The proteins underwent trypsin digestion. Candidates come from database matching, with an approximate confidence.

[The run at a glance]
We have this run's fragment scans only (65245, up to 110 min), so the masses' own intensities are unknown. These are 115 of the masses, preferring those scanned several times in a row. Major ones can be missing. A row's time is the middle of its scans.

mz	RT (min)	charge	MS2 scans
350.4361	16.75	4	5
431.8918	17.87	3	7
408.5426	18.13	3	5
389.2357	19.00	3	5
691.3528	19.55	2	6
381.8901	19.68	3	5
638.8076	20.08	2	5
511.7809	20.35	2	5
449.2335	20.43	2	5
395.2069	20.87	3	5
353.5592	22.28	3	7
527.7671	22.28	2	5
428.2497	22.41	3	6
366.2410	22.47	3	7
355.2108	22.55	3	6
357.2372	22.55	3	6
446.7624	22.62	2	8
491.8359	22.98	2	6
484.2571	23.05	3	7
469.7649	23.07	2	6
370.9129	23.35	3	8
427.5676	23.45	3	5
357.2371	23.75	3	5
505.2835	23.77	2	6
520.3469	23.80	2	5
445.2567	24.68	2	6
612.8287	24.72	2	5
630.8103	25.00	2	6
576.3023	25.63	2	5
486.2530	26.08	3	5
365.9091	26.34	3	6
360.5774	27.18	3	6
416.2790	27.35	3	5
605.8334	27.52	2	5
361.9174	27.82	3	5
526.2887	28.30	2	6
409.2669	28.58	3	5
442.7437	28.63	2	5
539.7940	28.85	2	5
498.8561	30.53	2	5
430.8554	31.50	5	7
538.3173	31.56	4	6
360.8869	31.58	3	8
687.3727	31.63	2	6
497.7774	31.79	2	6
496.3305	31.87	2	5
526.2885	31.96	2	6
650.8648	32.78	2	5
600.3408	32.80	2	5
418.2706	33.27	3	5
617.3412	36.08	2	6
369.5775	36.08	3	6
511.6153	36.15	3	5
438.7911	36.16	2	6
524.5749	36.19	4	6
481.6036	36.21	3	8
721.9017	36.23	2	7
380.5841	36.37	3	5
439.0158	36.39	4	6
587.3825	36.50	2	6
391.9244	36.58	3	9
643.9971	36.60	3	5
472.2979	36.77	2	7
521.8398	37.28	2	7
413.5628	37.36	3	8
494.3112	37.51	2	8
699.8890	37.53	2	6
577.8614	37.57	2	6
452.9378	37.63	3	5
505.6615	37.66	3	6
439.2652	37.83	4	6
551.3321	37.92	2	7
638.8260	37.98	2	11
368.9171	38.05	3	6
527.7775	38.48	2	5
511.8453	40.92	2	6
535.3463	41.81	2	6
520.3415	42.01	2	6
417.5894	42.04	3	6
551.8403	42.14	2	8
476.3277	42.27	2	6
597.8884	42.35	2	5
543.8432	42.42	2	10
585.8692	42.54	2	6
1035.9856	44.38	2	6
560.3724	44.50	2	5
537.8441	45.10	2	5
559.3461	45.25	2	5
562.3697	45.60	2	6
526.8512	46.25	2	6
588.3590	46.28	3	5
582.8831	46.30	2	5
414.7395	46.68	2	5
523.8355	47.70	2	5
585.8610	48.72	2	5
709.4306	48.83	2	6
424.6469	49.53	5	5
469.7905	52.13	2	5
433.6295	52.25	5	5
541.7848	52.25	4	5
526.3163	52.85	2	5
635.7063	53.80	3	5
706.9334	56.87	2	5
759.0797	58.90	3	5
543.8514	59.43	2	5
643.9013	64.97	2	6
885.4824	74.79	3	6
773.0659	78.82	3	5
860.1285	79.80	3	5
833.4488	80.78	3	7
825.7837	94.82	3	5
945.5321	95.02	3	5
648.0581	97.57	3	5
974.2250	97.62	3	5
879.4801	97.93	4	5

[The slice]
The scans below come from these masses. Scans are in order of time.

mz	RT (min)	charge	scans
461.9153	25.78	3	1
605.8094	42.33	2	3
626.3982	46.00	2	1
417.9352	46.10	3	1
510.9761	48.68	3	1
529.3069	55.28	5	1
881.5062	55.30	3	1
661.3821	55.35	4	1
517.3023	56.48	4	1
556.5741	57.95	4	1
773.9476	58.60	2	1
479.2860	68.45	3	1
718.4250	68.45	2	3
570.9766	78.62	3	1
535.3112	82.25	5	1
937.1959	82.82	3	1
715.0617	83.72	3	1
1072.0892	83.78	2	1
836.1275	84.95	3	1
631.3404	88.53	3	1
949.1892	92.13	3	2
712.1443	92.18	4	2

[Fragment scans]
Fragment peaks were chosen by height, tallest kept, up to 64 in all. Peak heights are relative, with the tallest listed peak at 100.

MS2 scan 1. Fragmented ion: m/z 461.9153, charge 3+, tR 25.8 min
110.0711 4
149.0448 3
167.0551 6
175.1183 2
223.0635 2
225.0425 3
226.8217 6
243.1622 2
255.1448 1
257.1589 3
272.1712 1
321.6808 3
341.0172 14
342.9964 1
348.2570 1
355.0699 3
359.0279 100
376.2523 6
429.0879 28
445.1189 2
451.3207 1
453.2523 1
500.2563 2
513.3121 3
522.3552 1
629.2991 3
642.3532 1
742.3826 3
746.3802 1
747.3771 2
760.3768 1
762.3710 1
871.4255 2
Ranked matches:
1. (tmtpro)-AHQ(deam)IENNPR (0.99)
Fragment assignments: imm H 110.0711 | y1+ 175.1183 | y2-NH3+ 255.1448 | b2++ 257.1589 | y2+ 272.1712 | b3++ 321.6808 | a1+ 348.2570 | b1+ 376.2523 | y4+ 500.2563 | b2+ 513.3121 | y5+ 629.2991 | b3+ 642.3532 | y6+ 742.3826 | y7+ 871.4255

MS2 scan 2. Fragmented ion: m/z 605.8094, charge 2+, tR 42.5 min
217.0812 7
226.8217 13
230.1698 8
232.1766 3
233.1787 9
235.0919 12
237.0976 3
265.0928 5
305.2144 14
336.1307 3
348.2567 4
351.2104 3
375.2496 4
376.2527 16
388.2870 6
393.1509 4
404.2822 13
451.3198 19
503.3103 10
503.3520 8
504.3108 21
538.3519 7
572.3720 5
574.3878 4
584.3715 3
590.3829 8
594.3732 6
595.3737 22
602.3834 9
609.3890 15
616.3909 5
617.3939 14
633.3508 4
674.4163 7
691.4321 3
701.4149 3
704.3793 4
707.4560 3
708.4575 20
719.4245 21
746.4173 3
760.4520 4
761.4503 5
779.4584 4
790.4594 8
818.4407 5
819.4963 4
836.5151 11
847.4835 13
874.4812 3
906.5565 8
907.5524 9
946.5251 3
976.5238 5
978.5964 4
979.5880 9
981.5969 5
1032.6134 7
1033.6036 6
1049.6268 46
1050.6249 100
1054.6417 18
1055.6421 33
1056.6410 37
Ranked matches:
1. (tmtpro)-VVSEAGESE (0.90)
Fragment assignments: y2-H2O+ 217.0812 | y2+ 235.0919 | intact tag 305.2144 | b1+ 404.2822 | b2+ 503.3520 | b3-H2O+ 572.3720 | b3+ 590.3829 | a4+ 691.4321 | b4-H2O+ 701.4149 | b4+ 719.4245 | b5+ 790.4594 | b6+ 847.4835 | b7+ 976.5238

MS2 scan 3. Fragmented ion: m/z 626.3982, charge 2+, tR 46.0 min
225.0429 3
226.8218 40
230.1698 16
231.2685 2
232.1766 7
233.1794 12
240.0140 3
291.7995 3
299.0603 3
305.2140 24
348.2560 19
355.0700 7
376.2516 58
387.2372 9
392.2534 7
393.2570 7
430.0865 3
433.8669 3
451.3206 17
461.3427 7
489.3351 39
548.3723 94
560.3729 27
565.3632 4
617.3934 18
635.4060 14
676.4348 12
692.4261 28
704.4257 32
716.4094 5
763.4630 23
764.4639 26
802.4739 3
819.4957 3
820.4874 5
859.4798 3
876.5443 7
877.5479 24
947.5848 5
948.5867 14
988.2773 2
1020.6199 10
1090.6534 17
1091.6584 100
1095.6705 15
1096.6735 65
Ranked matches:
1. (tmtpro)-ALAGSPK(tmtpro) (0.99)
Fragment assignments: intact tag 305.2140 | a1+ 348.2560 | b1+ 376.2516 | y1+ 451.3206 | a2+ 461.3427 | b2+ 489.3351 | y2+ 548.3723 | b3+ 560.3729 | b4+ 617.3934 | y3+ 635.4060 | a5+ 676.4348 | y4+ 692.4261 | b5+ 704.4257 | y5+ 763.4630 | y6+ 876.5443

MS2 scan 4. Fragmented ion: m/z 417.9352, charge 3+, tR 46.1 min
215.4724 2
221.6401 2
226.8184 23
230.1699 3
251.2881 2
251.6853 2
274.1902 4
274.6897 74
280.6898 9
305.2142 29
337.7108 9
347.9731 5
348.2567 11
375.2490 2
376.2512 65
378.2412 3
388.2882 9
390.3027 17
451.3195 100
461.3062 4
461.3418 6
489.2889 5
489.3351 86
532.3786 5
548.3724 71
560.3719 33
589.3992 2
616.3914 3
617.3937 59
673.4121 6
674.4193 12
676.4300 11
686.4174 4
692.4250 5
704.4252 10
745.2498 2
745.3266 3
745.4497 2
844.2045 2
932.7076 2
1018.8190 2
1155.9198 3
Same neutral mass as scan 3, in a different charge state and at about the same time. Shared peaks include that scan's b1+, b2+, b3+, b4+, b5+, y1+, y2+ and y4+.
Ranked matches:
1. (tmtpro)-ALAGSPK(tmtpro) (0.99)
Fragment assignments: y2++ 274.6897 | intact tag 305.2142 | y4-H2O++ 337.7108 | a1+ 348.2567 | b1+ 376.2512 | y1+ 451.3195 | a2+ 461.3418 | b2+ 489.3351 | a3+ 532.3786 | y2+ 548.3724 | b3+ 560.3719 | a4+ 589.3992 | b4+ 617.3937 | y4-H2O+ 674.4193 | a5+ 676.4300 | b5-H2O+ 686.4174 | y4+ 692.4250 | b5+ 704.4252 | y5-H2O+ 745.4497

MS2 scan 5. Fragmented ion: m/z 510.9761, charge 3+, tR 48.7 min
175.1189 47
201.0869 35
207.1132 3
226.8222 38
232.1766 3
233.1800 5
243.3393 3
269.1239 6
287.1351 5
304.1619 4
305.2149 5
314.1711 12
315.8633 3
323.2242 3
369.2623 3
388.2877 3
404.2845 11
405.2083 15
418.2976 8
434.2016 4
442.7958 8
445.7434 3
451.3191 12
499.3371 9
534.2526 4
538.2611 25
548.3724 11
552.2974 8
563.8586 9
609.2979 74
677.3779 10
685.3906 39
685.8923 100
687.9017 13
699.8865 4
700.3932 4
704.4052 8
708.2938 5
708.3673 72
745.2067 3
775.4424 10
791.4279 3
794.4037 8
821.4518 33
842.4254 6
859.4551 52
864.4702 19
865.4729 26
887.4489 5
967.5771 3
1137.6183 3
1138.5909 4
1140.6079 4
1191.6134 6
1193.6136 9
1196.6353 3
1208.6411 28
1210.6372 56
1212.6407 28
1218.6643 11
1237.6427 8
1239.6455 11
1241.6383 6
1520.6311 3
Ranked matches:
1. (tmtpro)-K(tmtpro)FIETER (0.90)
Fragment assignments: y1+ 175.1189 | y2-NH3+ 287.1351 | y2+ 304.1619 | intact tag 305.2149 | b1++ 369.2623 | y3+ 405.2083 | b2++ 442.7958 | b3++ 499.3371 | y4+ 534.2526 | b4++ 563.8586 | y6+ 794.4037

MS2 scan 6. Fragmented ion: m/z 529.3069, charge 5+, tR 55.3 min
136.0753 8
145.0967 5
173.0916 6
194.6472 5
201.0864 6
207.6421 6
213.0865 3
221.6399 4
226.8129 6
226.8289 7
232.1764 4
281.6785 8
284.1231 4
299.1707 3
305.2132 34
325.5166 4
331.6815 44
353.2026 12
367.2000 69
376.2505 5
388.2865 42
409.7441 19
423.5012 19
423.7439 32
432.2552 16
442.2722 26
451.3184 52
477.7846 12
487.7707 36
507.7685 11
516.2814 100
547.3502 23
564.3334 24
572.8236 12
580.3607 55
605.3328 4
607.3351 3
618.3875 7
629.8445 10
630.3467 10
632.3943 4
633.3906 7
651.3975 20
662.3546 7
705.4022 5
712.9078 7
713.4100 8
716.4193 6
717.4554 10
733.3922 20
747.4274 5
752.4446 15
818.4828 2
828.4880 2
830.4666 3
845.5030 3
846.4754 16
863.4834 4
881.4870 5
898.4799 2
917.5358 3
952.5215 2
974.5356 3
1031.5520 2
Ranked matches:
1. (tmtpro)-HYGALQGLNK(tmtpro)AETAEK(tmtpro) (0.99)
Fragment assignments: imm Y 136.0753 | int(TA-CO) 145.0967 | int(TA) 173.0916 | int(AE) 201.0864 | b1++ 221.6399 | y2-H2O++ 281.6785 | int(LQG) 299.1707 | intact tag 305.2132 | b3++ 331.6815 | b4++ 367.2000 | b5++ 423.7439 | b1+ 442.2722 | y1+ 451.3184 | b6++ 487.7707 | b7-NH3++ 507.7685 | b7++ 516.2814 | int(NK(tmtpro)) 547.3502 | b10+++ 564.3334 | b8++ 572.8236 | y2+ 580.3607 | b2+ 605.3328 | int(NK(tmtpro)A) 618.3875 | b9++ 629.8445 | b9++ iso1 630.3467 | y3-H2O+ 633.3906 | y3+ 651.3975 | b3+ 662.3546 | a4+ 705.4022 | int(GLNK(tmtpro)) 717.4554 | b4+ 733.3922 | int(NK(tmtpro)AE) 747.4274 | y4+ 752.4446 | a5+ 818.4828 | b5+ 846.4754 | y5-H2O+ 863.4834 | y5+ 881.4870 | y6+ 952.5215 | b6+ 974.5356 | b7+ 1031.5520

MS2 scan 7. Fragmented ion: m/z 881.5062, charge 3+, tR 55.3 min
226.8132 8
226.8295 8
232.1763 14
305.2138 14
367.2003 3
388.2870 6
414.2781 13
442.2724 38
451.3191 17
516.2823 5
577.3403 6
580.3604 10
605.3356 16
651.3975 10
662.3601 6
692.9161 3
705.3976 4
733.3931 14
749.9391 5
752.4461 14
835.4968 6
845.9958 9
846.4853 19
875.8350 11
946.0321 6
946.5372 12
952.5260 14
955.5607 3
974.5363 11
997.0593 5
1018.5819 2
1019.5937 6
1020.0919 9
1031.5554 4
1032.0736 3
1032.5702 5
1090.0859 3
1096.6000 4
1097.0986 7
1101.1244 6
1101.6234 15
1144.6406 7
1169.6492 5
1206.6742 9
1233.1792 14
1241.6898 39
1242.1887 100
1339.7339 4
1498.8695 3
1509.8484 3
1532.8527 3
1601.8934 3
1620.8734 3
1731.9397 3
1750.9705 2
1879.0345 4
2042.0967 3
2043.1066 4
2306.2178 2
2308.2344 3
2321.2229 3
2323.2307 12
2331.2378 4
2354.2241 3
The same neutral mass as scan 6, at another charge and at about the same time. The peaks in common include that scan's b6+, b7+, b7++, y1+, y2+, y3+, y4+ and y6+.
Ranked matches:
1. (tmtpro)-HYGALQGLNK(tmtpro)AETAEK(tmtpro) (0.99)
Fragment assignments: intact tag 305.2138 | b4++ 367.2003 | a1+ 414.2781 | b1+ 442.2724 | y1+ 451.3191 | b7++ 516.2823 | a2+ 577.3403 | y2+ 580.3604 | b2+ 605.3356 | y3+ 651.3975 | b3+ 662.3601 | y7++ 692.9161 | a4+ 705.3976 | b4+ 733.3931 | y8++ 749.9391 | y4+ 752.4461 | b10++ 845.9958 | b5+ 846.4853 | precursor-NH3+++ 875.8350 | b12++ 946.0321 | a6+ 946.5372 | y6+ 952.5260 | y12++ 955.5607 | b6+ 974.5363 | y14++ 1019.5937 | y14++ iso1 1020.0919 | b7+ 1031.5554 | b14++ 1032.0736 | b14++ iso1 1032.5702 | b15++ 1096.6000 | b15++ iso1 1097.0986 | y15++ 1101.1244 | y15++ iso1 1101.6234 | b8+ 1144.6406 | y8+ 1498.8695

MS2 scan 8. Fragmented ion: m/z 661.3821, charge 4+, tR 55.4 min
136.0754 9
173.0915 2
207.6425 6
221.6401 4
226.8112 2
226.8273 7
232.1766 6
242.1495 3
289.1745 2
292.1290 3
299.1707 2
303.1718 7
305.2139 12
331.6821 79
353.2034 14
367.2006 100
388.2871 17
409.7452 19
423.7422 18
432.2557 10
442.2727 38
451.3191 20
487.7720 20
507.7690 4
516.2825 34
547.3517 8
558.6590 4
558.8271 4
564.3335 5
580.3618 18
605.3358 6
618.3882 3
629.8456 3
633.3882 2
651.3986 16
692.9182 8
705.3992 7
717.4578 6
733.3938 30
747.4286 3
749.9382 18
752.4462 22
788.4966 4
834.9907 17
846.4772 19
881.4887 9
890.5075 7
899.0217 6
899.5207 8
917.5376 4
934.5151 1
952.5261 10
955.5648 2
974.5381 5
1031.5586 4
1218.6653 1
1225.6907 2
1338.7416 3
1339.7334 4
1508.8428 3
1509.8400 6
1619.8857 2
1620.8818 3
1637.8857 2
The same neutral mass as scan 6, at another charge and at about the same time. Recurring here: scan 6's b9++, b10+++, y1+, y2+, y3+, y4+, y5+ and y6+.
Ranked matches:
1. (tmtpro)-HYGALQGLNK(tmtpro)AETAEK(tmtpro) (0.99)
Fragment assignments: imm Y 136.0754 | int(TA) 173.0915 | b1++ 221.6401 | int(LQ) 242.1495 | int(YGA) 292.1290 | int(LQG) 299.1707 | b2++ 303.1718 | intact tag 305.2139 | b3++ 331.6821 | b4++ 367.2006 | b5++ 423.7422 | b1+ 442.2727 | y1+ 451.3191 | b6++ 487.7720 | b7-NH3++ 507.7690 | b7++ 516.2825 | int(NK(tmtpro)) 547.3517 | b10+++ 564.3335 | y2+ 580.3618 | b2+ 605.3358 | int(NK(tmtpro)A) 618.3882 | b9++ 629.8456 | y3-H2O+ 633.3882 | y3+ 651.3986 | y7++ 692.9182 | a4+ 705.3992 | int(GLNK(tmtpro)) 717.4578 | b4+ 733.3938 | int(NK(tmtpro)AE) 747.4286 | y8++ 749.9382 | y4+ 752.4462 | y10++ 834.9907 | b5+ 846.4772 | y5+ 881.4887 | y11-NH3++ 890.5075 | y11++ 899.0217 | y11++ iso1 899.5207 | y6-H2O+ 934.5151 | y6+ 952.5261 | y12++ 955.5648 | b6+ 974.5381 | b7+ 1031.5586

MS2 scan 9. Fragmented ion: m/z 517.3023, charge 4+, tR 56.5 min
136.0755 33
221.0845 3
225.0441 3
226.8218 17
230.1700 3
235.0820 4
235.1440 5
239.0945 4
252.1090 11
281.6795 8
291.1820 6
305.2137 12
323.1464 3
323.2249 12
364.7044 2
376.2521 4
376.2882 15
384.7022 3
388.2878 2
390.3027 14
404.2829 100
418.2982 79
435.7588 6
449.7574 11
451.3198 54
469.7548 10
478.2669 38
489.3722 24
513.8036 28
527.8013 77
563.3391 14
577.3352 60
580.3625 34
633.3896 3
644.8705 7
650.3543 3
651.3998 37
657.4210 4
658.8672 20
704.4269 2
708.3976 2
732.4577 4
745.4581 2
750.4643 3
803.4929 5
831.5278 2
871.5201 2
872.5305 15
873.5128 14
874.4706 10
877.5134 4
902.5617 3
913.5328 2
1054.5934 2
Ranked matches:
1. (tmtpro)-NHATGLGVVYVAEK(tmtpro) (0.99)
Fragment assignments: imm Y 136.0755 | y2-H2O++ 281.6795 | intact tag 305.2137 | b4++ 364.7044 | b5-NH3++ 384.7022 | b6++ 449.7574 | y1+ 451.3198 | b7-NH3++ 469.7548 | b7++ 478.2669 | b8++ 527.8013 | y2-NH3+ 563.3391 | b9++ 577.3352 | y2+ 580.3625 | y3-H2O+ 633.3896 | b10-NH3++ 650.3543 | y3+ 651.3998 | b10++ 658.8672 | b11++ 708.3976 | y4-H2O+ 732.4577 | y4+ 750.4643 | y5+ 913.5328 | b8+ 1054.5934

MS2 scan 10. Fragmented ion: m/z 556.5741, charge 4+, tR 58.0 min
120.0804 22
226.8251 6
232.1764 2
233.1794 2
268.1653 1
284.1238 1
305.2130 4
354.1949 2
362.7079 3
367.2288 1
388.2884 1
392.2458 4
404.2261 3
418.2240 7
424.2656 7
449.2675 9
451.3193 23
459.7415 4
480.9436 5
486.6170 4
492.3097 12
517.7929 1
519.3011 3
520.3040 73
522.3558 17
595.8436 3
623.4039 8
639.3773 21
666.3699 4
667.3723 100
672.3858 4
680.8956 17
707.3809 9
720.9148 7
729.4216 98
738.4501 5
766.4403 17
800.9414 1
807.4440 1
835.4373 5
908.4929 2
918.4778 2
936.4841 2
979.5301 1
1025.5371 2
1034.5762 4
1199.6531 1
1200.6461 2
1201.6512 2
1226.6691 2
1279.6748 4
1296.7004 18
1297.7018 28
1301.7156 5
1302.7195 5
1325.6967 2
Ranked matches:
1. (tmtpro)-SGAFVPGIRPGEQTAK(tmtpro) (0.99)
Fragment assignments: imm F 120.0804 | int(PGI) 268.1653 | int(PGE) 284.1238 | intact tag 305.2130 | y4-H2O++ 367.2288 | b1+ 392.2458 | int(PGIR) 424.2656 | b2+ 449.2675 | y1+ 451.3193 | y11+++ 486.6170 | a3+ 492.3097 | y7++ 517.7929 | b3+ 520.3040 | y2+ 522.3558 | y8++ 595.8436 | y3+ 623.4039 | a4+ 639.3773 | b4+ 667.3723 | b11++ 672.3858 | y10++ 680.8956 | y11-NH3++ 720.9148 | y11++ 729.4216 | a5+ 738.4501 | b5+ 766.4403 | b13++ 800.9414 | y7+ 1034.5762

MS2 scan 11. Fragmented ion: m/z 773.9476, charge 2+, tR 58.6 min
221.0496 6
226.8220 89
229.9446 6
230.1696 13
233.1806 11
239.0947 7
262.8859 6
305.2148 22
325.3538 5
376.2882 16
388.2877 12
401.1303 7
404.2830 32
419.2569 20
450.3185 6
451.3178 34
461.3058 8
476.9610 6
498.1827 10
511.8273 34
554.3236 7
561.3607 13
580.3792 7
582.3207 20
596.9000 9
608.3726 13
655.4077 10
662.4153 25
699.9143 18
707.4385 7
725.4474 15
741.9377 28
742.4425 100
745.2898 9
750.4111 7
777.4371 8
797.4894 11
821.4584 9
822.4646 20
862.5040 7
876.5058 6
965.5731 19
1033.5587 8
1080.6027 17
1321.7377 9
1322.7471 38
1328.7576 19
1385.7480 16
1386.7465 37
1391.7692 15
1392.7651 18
Ranked matches:
1. (tmtpro)-NYPAAAGFK(tmtpro) (0.99)
Fragment assignments: intact tag 305.2148 | b1+ 419.2569 | y1+ 451.3178 | a2+ 554.3236 | y2-H2O+ 580.3792 | b2+ 582.3207 | y3+ 655.4077 | b4+ 750.4111 | y5+ 797.4894 | b5+ 821.4584 | y7+ 965.5731

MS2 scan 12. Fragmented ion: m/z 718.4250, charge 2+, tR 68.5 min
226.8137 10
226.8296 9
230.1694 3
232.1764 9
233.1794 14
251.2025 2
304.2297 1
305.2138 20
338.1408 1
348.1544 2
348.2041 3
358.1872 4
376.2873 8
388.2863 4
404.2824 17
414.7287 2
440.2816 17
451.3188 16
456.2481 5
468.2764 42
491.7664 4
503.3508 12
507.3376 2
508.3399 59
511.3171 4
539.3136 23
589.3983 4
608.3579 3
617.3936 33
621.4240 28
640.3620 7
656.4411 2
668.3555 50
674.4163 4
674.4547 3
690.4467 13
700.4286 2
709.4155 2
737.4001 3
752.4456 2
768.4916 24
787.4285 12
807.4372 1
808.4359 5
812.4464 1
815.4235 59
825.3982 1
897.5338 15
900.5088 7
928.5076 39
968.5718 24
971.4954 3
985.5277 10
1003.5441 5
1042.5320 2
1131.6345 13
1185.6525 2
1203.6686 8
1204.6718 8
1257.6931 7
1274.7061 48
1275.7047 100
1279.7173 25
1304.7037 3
Ranked matches:
1. (tmtpro)-YAEFIGK(tmtpro) (0.99)
Fragment assignments: intact tag 305.2138 | int(AEF) 348.1544 | a1+ 440.2816 | y1+ 451.3188 | b1+ 468.2764 | y2+ 508.3399 | a2+ 511.3171 | b2+ 539.3136 | y3+ 621.4240 | a3+ 640.3620 | b3+ 668.3555 | precursor-H2O++ 709.4155 | y4+ 768.4916 | a4+ 787.4285 | b4+ 815.4235 | y5+ 897.5338 | a5+ 900.5088 | b5+ 928.5076 | y6+ 968.5718 | b6+ 985.5277

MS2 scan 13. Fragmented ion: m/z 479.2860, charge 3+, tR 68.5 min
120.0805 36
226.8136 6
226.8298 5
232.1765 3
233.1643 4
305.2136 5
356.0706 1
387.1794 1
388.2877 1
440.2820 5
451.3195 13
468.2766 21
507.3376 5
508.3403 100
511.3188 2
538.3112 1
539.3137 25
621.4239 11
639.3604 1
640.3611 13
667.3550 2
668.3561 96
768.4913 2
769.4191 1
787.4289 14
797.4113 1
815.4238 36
The same neutral mass as scan 12, in a different charge state and at about the same time. Shared peaks include that scan's b1+, b2+, b3+, b4+, y1+, y2+, y3+ and y4+.
Ranked matches:
1. (tmtpro)-YAEFIGK(tmtpro) (0.99)
Fragment assignments: imm F 120.0805 | intact tag 305.2136 | a1+ 440.2820 | y1+ 451.3195 | b1+ 468.2766 | y2+ 508.3403 | a2+ 511.3188 | b2+ 539.3137 | y3+ 621.4239 | a3+ 640.3611 | b3+ 668.3561 | y4+ 768.4913 | a4+ 787.4289 | b4-H2O+ 797.4113 | b4+ 815.4238

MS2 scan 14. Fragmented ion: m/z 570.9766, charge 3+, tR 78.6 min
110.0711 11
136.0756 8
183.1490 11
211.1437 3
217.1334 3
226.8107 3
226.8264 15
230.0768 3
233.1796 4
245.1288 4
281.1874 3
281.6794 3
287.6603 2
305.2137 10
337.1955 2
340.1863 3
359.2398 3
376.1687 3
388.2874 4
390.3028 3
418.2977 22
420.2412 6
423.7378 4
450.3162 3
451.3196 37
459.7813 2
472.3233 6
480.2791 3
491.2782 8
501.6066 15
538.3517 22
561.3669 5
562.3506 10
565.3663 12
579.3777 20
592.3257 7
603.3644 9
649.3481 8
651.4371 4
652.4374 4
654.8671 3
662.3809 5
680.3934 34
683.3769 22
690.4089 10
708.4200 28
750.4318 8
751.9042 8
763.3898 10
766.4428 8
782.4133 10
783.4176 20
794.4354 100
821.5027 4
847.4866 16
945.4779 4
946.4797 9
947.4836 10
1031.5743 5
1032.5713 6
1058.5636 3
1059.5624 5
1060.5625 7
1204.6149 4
Ranked matches:
1. (tmtpro)-DATGNTPFMLIAR (0.90)
Fragment assignments: intact tag 305.2137 | y3+ 359.2398 | b1+ 420.2412 | y4+ 472.3233 | b2+ 491.2782 | b3+ 592.3257 | y5+ 603.3644 | b4+ 649.3481 | y6+ 750.4318 | b5+ 763.3898 | y7+ 847.4866

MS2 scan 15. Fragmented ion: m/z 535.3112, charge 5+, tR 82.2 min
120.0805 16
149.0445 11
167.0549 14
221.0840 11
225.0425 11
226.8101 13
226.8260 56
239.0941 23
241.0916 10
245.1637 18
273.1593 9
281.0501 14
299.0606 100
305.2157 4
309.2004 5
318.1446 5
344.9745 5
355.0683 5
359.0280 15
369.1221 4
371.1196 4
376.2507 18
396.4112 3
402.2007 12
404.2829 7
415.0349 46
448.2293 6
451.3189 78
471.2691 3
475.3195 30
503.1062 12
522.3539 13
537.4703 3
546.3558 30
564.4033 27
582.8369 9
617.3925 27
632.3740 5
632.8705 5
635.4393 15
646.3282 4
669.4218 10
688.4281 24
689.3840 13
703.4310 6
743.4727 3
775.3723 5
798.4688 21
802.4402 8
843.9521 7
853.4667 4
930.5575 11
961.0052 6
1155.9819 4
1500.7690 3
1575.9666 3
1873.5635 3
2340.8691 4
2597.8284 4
Ranked matches:
1. (tmtpro)-AVAAAIEPHVNPETFSVALK(tmtpro) (0.99)
Fragment assignments: imm F 120.0805 | intact tag 305.2157 | b1+ 376.2507 | int(PHVN) 448.2293 | y1+ 451.3189 | b2+ 475.3195 | b3+ 546.3558 | y2+ 564.4033 | b9++ 582.8369 | b4+ 617.3925 | b10++ 632.3740 | b10++ iso1 632.8705 | y3+ 635.4393 | b5+ 688.4281 | b13++ 802.4402 | b14-H2O++ 843.9521 | b7+ 930.5575 | b16-H2O++ 961.0052

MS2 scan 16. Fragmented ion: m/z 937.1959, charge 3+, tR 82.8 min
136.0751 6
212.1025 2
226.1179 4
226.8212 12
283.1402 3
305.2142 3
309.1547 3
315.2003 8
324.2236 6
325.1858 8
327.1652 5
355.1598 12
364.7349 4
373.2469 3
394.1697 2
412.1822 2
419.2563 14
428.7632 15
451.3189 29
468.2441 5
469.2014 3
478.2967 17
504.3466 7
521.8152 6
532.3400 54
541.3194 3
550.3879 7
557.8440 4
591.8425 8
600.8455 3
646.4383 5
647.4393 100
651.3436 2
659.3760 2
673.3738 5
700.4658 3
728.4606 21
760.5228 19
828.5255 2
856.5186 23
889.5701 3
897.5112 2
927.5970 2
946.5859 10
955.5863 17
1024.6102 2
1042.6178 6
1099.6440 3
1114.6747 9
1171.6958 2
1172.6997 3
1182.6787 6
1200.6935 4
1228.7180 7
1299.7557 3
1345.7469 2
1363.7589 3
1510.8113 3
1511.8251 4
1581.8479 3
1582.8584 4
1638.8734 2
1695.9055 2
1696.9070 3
Ranked matches:
1. (tmtpro)-NIPVQVSGTYFAGGPAGELPVK(tmtpro) (0.99)
Fragment assignments: imm Y 136.0751 | int(GGP) 212.1025 | int(GPA) 226.1179 | int(AGGP) 283.1402 | intact tag 305.2142 | y3++ 324.2236 | int(PVQ) 325.1858 | int(PAGE) 355.1598 | int(TYF) 412.1822 | b1+ 419.2563 | y1+ 451.3189 | int(PAGEL) 468.2441 | a2+ 504.3466 | b2+ 532.3400 | y2+ 550.3879 | y8++ 557.8440 | y3+ 647.4393 | a4+ 700.4658 | b4+ 728.4606 | y4+ 760.5228 | a5+ 828.5255 | b5+ 856.5186 | y5+ 889.5701 | a6+ 927.5970 | y6+ 946.5859 | b6+ 955.5863 | b7-H2O+ 1024.6102 | b7+ 1042.6178 | b8+ 1099.6440 | y8+ 1114.6747 | y9+ 1171.6958 | a9+ 1172.6997 | b9-H2O+ 1182.6787 | b9+ 1200.6935 | y10+ 1228.7180 | y11+ 1299.7557 | b10-H2O+ 1345.7469 | b10+ 1363.7589 | b11+ 1510.8113 | b11+ iso1 1511.8251 | b12+ 1581.8479 | b12+ iso1 1582.8584 | b13+ 1638.8734 | b14+ 1695.9055 | b14+ iso1 1696.9070

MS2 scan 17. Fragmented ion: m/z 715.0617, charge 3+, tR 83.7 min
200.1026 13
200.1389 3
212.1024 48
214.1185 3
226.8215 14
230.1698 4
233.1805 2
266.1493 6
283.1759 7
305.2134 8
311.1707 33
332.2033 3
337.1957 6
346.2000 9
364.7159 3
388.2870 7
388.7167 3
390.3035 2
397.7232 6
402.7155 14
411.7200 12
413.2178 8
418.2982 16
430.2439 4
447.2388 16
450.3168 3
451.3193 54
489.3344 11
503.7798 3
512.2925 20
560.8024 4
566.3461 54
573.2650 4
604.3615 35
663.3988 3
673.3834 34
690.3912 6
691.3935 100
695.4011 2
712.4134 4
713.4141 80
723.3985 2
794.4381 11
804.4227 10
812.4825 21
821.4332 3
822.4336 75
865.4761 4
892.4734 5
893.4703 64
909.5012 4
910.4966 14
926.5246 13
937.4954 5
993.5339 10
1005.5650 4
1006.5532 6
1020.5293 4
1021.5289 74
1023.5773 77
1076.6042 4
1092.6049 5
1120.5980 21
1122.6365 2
Ranked matches:
1. (tmtpro)-LADSMAQVPNVFDK(tmtpro) (0.99)
Fragment assignments: int(AQ) 200.1026 | int(PN) 212.1024 | int(NV) 214.1185 | intact tag 305.2134 | int(VPN) 311.1707 | a1+ 390.3035 | b1+ 418.2982 | y1+ 451.3193 | b2+ 489.3344 | y6-NH3++ 503.7798 | y6++ 512.2925 | y2+ 566.3461 | int(PNVFD) 573.2650 | b3+ 604.3615 | a4+ 663.3988 | b4-H2O+ 673.3834 | b4+ 691.3935 | y3-H2O+ 695.4011 | y3+ 713.4141 | a5+ 794.4381 | b5-H2O+ 804.4227 | y4+ 812.4825 | b5+ 822.4336 | a6+ 865.4761 | b6+ 893.4703 | y5-NH3+ 909.5012 | y5+ 926.5246 | a7+ 993.5339 | y6-H2O+ 1005.5650 | y6-NH3+ 1006.5532 | b7+ 1021.5289 | y6+ 1023.5773 | a8+ 1092.6049 | b8+ 1120.5980 | y7+ 1122.6365

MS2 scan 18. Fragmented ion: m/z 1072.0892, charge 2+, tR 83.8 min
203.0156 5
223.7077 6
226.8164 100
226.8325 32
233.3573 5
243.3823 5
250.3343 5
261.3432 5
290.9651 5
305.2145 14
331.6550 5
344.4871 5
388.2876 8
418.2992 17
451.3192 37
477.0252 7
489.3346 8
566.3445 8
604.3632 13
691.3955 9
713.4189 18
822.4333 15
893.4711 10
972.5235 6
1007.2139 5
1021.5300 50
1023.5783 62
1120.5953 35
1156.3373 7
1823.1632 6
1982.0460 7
Same neutral mass as scan 17, in a different charge state and at about the same time. Recurring here: scan 17's b5+, b6+, b7+, b8+, y1+, y2+, y3+ and y6+.
Ranked matches:
1. (tmtpro)-LADSMAQVPNVFDK(tmtpro) (0.99)
Fragment assignments: intact tag 305.2145 | b1+ 418.2992 | y1+ 451.3192 | b2+ 489.3346 | y2+ 566.3445 | b3+ 604.3632 | b4+ 691.3955 | y3+ 713.4189 | b5+ 822.4333 | b6+ 893.4711 | b7+ 1021.5300 | y6+ 1023.5783 | b8+ 1120.5953

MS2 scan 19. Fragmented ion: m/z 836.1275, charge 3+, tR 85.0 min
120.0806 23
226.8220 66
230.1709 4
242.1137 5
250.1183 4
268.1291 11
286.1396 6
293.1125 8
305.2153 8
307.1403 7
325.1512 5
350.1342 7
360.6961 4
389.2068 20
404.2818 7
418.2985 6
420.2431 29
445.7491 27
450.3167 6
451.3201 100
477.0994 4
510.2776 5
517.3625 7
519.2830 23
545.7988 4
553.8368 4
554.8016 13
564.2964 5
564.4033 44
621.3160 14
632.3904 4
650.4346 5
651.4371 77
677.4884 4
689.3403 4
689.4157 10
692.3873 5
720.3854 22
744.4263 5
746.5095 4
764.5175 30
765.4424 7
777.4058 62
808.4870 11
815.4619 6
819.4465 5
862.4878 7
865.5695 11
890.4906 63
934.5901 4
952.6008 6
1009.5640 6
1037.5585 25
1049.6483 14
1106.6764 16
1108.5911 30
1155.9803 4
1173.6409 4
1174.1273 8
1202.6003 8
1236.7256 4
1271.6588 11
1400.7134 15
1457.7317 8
Ranked matches:
1. (tmtpro)-N(deam)GSGVGLFAYEGPSTLSIK(tmtpro) (0.99)
Fragment assignments: imm F 120.0806 | int(GPS) 242.1137 | int(PST-H2O) 268.1291 | int(PST) 286.1396 | int(YE) 293.1125 | intact tag 305.2153 | int(YEG) 350.1342 | b1+ 420.2431 | y1+ 451.3201 | y8++ 553.8368 | b3+ 564.2964 | y2+ 564.4033 | b4+ 621.3160 | y3+ 651.4371 | a5+ 692.3873 | b5+ 720.3854 | y4-H2O+ 746.5095 | y4+ 764.5175 | b6+ 777.4058 | y5+ 865.5695 | b7+ 890.4906 | y6-H2O+ 934.5901 | y6+ 952.6008 | a8+ 1009.5640 | b8+ 1037.5585 | y7+ 1049.6483 | y8+ 1106.6764 | b9+ 1108.5911 | b10+ 1271.6588 | b11+ 1400.7134 | b12+ 1457.7317

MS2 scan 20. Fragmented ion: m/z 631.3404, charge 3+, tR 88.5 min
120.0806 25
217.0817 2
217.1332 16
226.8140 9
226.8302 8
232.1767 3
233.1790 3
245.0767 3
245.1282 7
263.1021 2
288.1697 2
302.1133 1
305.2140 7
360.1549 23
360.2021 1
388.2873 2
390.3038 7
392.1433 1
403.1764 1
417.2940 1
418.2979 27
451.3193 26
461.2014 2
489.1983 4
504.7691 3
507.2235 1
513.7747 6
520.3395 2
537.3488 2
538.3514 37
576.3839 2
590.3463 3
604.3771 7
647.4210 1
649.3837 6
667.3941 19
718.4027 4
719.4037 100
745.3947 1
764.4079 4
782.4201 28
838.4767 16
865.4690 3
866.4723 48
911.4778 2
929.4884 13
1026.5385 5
Ranked matches:
1. (tmtpro)-IWDFPFDESK(tmtpro) (0.99)
Fragment assignments: imm F 120.0806 | int(ES) 217.0817 | int(FP-CO) 217.1332 | int(DE) 245.0767 | int(FP) 245.1282 | int(DF) 263.1021 | int(WD) 302.1133 | intact tag 305.2140 | int(DFP) 360.1549 | a1+ 390.3038 | int(FDE) 392.1433 | b1+ 418.2979 | y1+ 451.3193 | int(PFDE) 489.1983 | y6-H2O++ 504.7691 | int(DFPF) 507.2235 | y6++ 513.7747 | y2-H2O+ 520.3395 | y2+ 538.3514 | a2+ 576.3839 | b2+ 604.3771 | y3-H2O+ 649.3837 | y3+ 667.3941 | b3+ 719.4037 | y4-H2O+ 764.4079 | y4+ 782.4201 | a4+ 838.4767 | b4+ 866.4723 | y5-H2O+ 911.4778 | y5+ 929.4884 | y6+ 1026.5385

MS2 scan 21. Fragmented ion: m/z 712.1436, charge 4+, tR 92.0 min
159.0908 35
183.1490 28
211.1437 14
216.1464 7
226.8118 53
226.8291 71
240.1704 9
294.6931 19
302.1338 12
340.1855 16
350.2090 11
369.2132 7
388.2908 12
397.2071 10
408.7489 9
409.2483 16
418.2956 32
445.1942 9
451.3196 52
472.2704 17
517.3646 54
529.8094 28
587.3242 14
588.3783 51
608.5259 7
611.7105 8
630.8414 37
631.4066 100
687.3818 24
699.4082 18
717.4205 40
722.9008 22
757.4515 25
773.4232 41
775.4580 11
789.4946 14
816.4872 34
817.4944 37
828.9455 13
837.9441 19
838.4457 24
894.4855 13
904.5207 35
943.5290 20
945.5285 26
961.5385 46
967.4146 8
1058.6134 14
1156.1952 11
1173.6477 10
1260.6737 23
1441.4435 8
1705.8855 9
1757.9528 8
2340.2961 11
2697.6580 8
Ranked matches:
1. (tmtpro)-LVNWSGPLETAISDLEVEHK(tmtpro) (0.99)
Fragment assignments: imm W 159.0908 | int(PL-CO) 183.1490 | int(PL) 211.1437 | y2++ 294.6931 | int(ETA) 302.1338 | int(PLE) 340.1855 | y3-H2O++ 350.2090 | int(GPLE) 397.2071 | y4++ 408.7489 | b1+ 418.2956 | int(SDLE) 445.1942 | y1+ 451.3196 | b2+ 517.3646 | y6++ 529.8094 | y7++ 587.3242 | y2+ 588.3783 | y8++ 630.8414 | b3+ 631.4066 | y9++ 687.3818 | y3-H2O+ 699.4082 | y3+ 717.4205 | y10++ 722.9008 | y11++ 773.4232 | a4+ 789.4946 | y4+ 816.4872 | b4+ 817.4944 | y12-H2O++ 828.9455 | y12++ 837.9441 | y12++ iso1 838.4457 | y13++ 894.4855 | b5+ 904.5207 | b6-H2O+ 943.5290 | y5+ 945.5285 | b6+ 961.5385 | y7+ 1173.6477 | y8+ 1260.6737

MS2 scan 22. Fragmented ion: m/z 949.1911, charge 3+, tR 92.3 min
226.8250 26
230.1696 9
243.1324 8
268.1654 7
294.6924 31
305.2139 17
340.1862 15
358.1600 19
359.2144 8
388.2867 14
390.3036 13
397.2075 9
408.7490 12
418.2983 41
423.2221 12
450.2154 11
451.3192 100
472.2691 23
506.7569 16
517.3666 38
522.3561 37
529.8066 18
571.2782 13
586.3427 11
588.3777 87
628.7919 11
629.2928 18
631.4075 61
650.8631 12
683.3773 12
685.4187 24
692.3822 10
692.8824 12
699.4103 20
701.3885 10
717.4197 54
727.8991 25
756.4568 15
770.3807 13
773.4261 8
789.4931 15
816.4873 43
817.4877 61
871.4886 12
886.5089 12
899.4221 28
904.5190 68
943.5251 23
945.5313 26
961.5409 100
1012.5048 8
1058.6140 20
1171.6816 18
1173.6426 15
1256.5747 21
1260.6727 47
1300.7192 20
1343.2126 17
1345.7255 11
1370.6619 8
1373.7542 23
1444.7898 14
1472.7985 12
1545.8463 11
Same neutral mass as scan 21, at another charge and at about the same time. Recurring here: that scan's y3+, y4+, y4++, y5+, y6++, y7+, y8+ and y11++.
Ranked matches:
1. (tmtpro)-LVNWSGPLETAISDLEVEHK(tmtpro) (0.99)
Fragment assignments: int(LE) 243.1324 | int(GPL) 268.1654 | y2++ 294.6924 | intact tag 305.2139 | int(PLE) 340.1862 | int(DLE) 358.1600 | y3++ 359.2144 | a1+ 390.3036 | int(GPLE) 397.2075 | y4++ 408.7490 | b1+ 418.2983 | y1+ 451.3192 | b2+ 517.3666 | y6++ 529.8066 | y2+ 588.3777 | b3+ 631.4075 | y3-H2O+ 699.4103 | y3+ 717.4197 | y11++ 773.4261 | a4+ 789.4931 | y4+ 816.4873 | b4+ 817.4877 | b5-H2O+ 886.5089 | b5+ 904.5190 | y5+ 945.5313 | b6+ 961.5409 | b8+ 1171.6816 | y7+ 1173.6426 | y8+ 1260.6727 | b9+ 1300.7192 | y9+ 1373.7542 | y10+ 1444.7898 | b11+ 1472.7985 | y11+ 1545.8463
Likely also present: (tmtpro)-M(ox)GNFELEDLMTSALTDAYAK(tmtpro), charge 3, m/z 948.81; its peaks: y2+ 522.3561 | y3+ 685.4187 | y4+ 756.4568 | b4+ 770.3807 | y5+ 871.4886 | b5+ 899.4221 | b6+ 1012.5048 | b8+ 1256.5747

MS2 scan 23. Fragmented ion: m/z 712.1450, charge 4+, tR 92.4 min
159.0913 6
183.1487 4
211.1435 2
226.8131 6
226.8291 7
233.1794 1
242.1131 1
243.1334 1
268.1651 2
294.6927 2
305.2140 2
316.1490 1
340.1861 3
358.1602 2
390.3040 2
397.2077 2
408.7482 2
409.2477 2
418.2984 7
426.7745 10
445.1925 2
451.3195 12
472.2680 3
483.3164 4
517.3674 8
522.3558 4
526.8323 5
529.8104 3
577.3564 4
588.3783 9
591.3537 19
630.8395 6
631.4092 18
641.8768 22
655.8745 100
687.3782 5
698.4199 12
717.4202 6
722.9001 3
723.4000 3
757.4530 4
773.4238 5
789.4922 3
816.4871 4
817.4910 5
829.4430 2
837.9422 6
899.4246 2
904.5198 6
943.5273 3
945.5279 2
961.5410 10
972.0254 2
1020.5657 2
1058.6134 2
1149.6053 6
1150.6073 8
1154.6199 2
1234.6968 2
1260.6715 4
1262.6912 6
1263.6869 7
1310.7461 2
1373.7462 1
Same neutral mass as scan 22, in a different charge state and at about the same time. Recurring here: scan 22's y3+, y4+, y4++, y5+, y6++, y8+, y9+ and y11++.
Ranked matches:
1. (tmtpro)-LVNWSGPLETAISDLEVEHK(tmtpro) (0.99)
Fragment assignments: imm W 159.0913 | int(SGP) 242.1131 | int(GPL) 268.1651 | y2++ 294.6927 | intact tag 305.2140 | int(ISD) 316.1490 | int(PLE) 340.1861 | int(DLE) 358.1602 | a1+ 390.3040 | int(GPLE) 397.2077 | y4++ 408.7482 | b1+ 418.2984 | int(SDLE) 445.1925 | y1+ 451.3195 | b2+ 517.3674 | y6++ 529.8104 | y2+ 588.3783 | y8++ 630.8395 | b3+ 631.4092 | y9++ 687.3782 | y3+ 717.4202 | y10++ 722.9001 | y10++ iso1 723.4000 | y11++ 773.4238 | a4+ 789.4922 | y4+ 816.4871 | b4+ 817.4910 | y12++ 837.9422 | b5+ 904.5198 | b6-H2O+ 943.5273 | y5+ 945.5279 | b6+ 961.5410 | y8+ 1260.6715 | y9+ 1373.7462

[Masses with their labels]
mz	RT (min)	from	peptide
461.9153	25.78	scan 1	(tmtpro)-AHQ(deam)IENNPR
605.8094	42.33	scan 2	(tmtpro)-VVSEAGESE
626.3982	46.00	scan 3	(tmtpro)-ALAGSPK(tmtpro)
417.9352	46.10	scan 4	(tmtpro)-ALAGSPK(tmtpro)
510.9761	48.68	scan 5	(tmtpro)-K(tmtpro)FIETER
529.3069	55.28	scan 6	(tmtpro)-HYGALQGLNK(tmtpro)AETAEK(tmtpro)
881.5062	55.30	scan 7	(tmtpro)-HYGALQGLNK(tmtpro)AETAEK(tmtpro)
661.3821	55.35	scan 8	(tmtpro)-HYGALQGLNK(tmtpro)AETAEK(tmtpro)
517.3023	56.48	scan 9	(tmtpro)-NHATGLGVVYVAEK(tmtpro)
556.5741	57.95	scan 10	(tmtpro)-SGAFVPGIRPGEQTAK(tmtpro)
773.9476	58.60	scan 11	(tmtpro)-NYPAAAGFK(tmtpro)
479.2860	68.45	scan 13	(tmtpro)-YAEFIGK(tmtpro)
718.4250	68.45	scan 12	(tmtpro)-YAEFIGK(tmtpro)
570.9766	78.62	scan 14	(tmtpro)-DATGNTPFMLIAR
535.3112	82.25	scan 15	(tmtpro)-AVAAAIEPHVNPETFSVALK(tmtpro)
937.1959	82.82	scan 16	(tmtpro)-NIPVQVSGTYFAGGPAGELPVK(tmtpro)
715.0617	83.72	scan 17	(tmtpro)-LADSMAQVPNVFDK(tmtpro)
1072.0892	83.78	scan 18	(tmtpro)-LADSMAQVPNVFDK(tmtpro)
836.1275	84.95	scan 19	(tmtpro)-N(deam)GSGVGLFAYEGPSTLSIK(tmtpro)
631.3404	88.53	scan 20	(tmtpro)-IWDFPFDESK(tmtpro)
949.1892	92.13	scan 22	(tmtpro)-LVNWSGPLETAISDLEVEHK(tmtpro)
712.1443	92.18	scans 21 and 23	(tmtpro)-LVNWSGPLETAISDLEVEHK(tmtpro)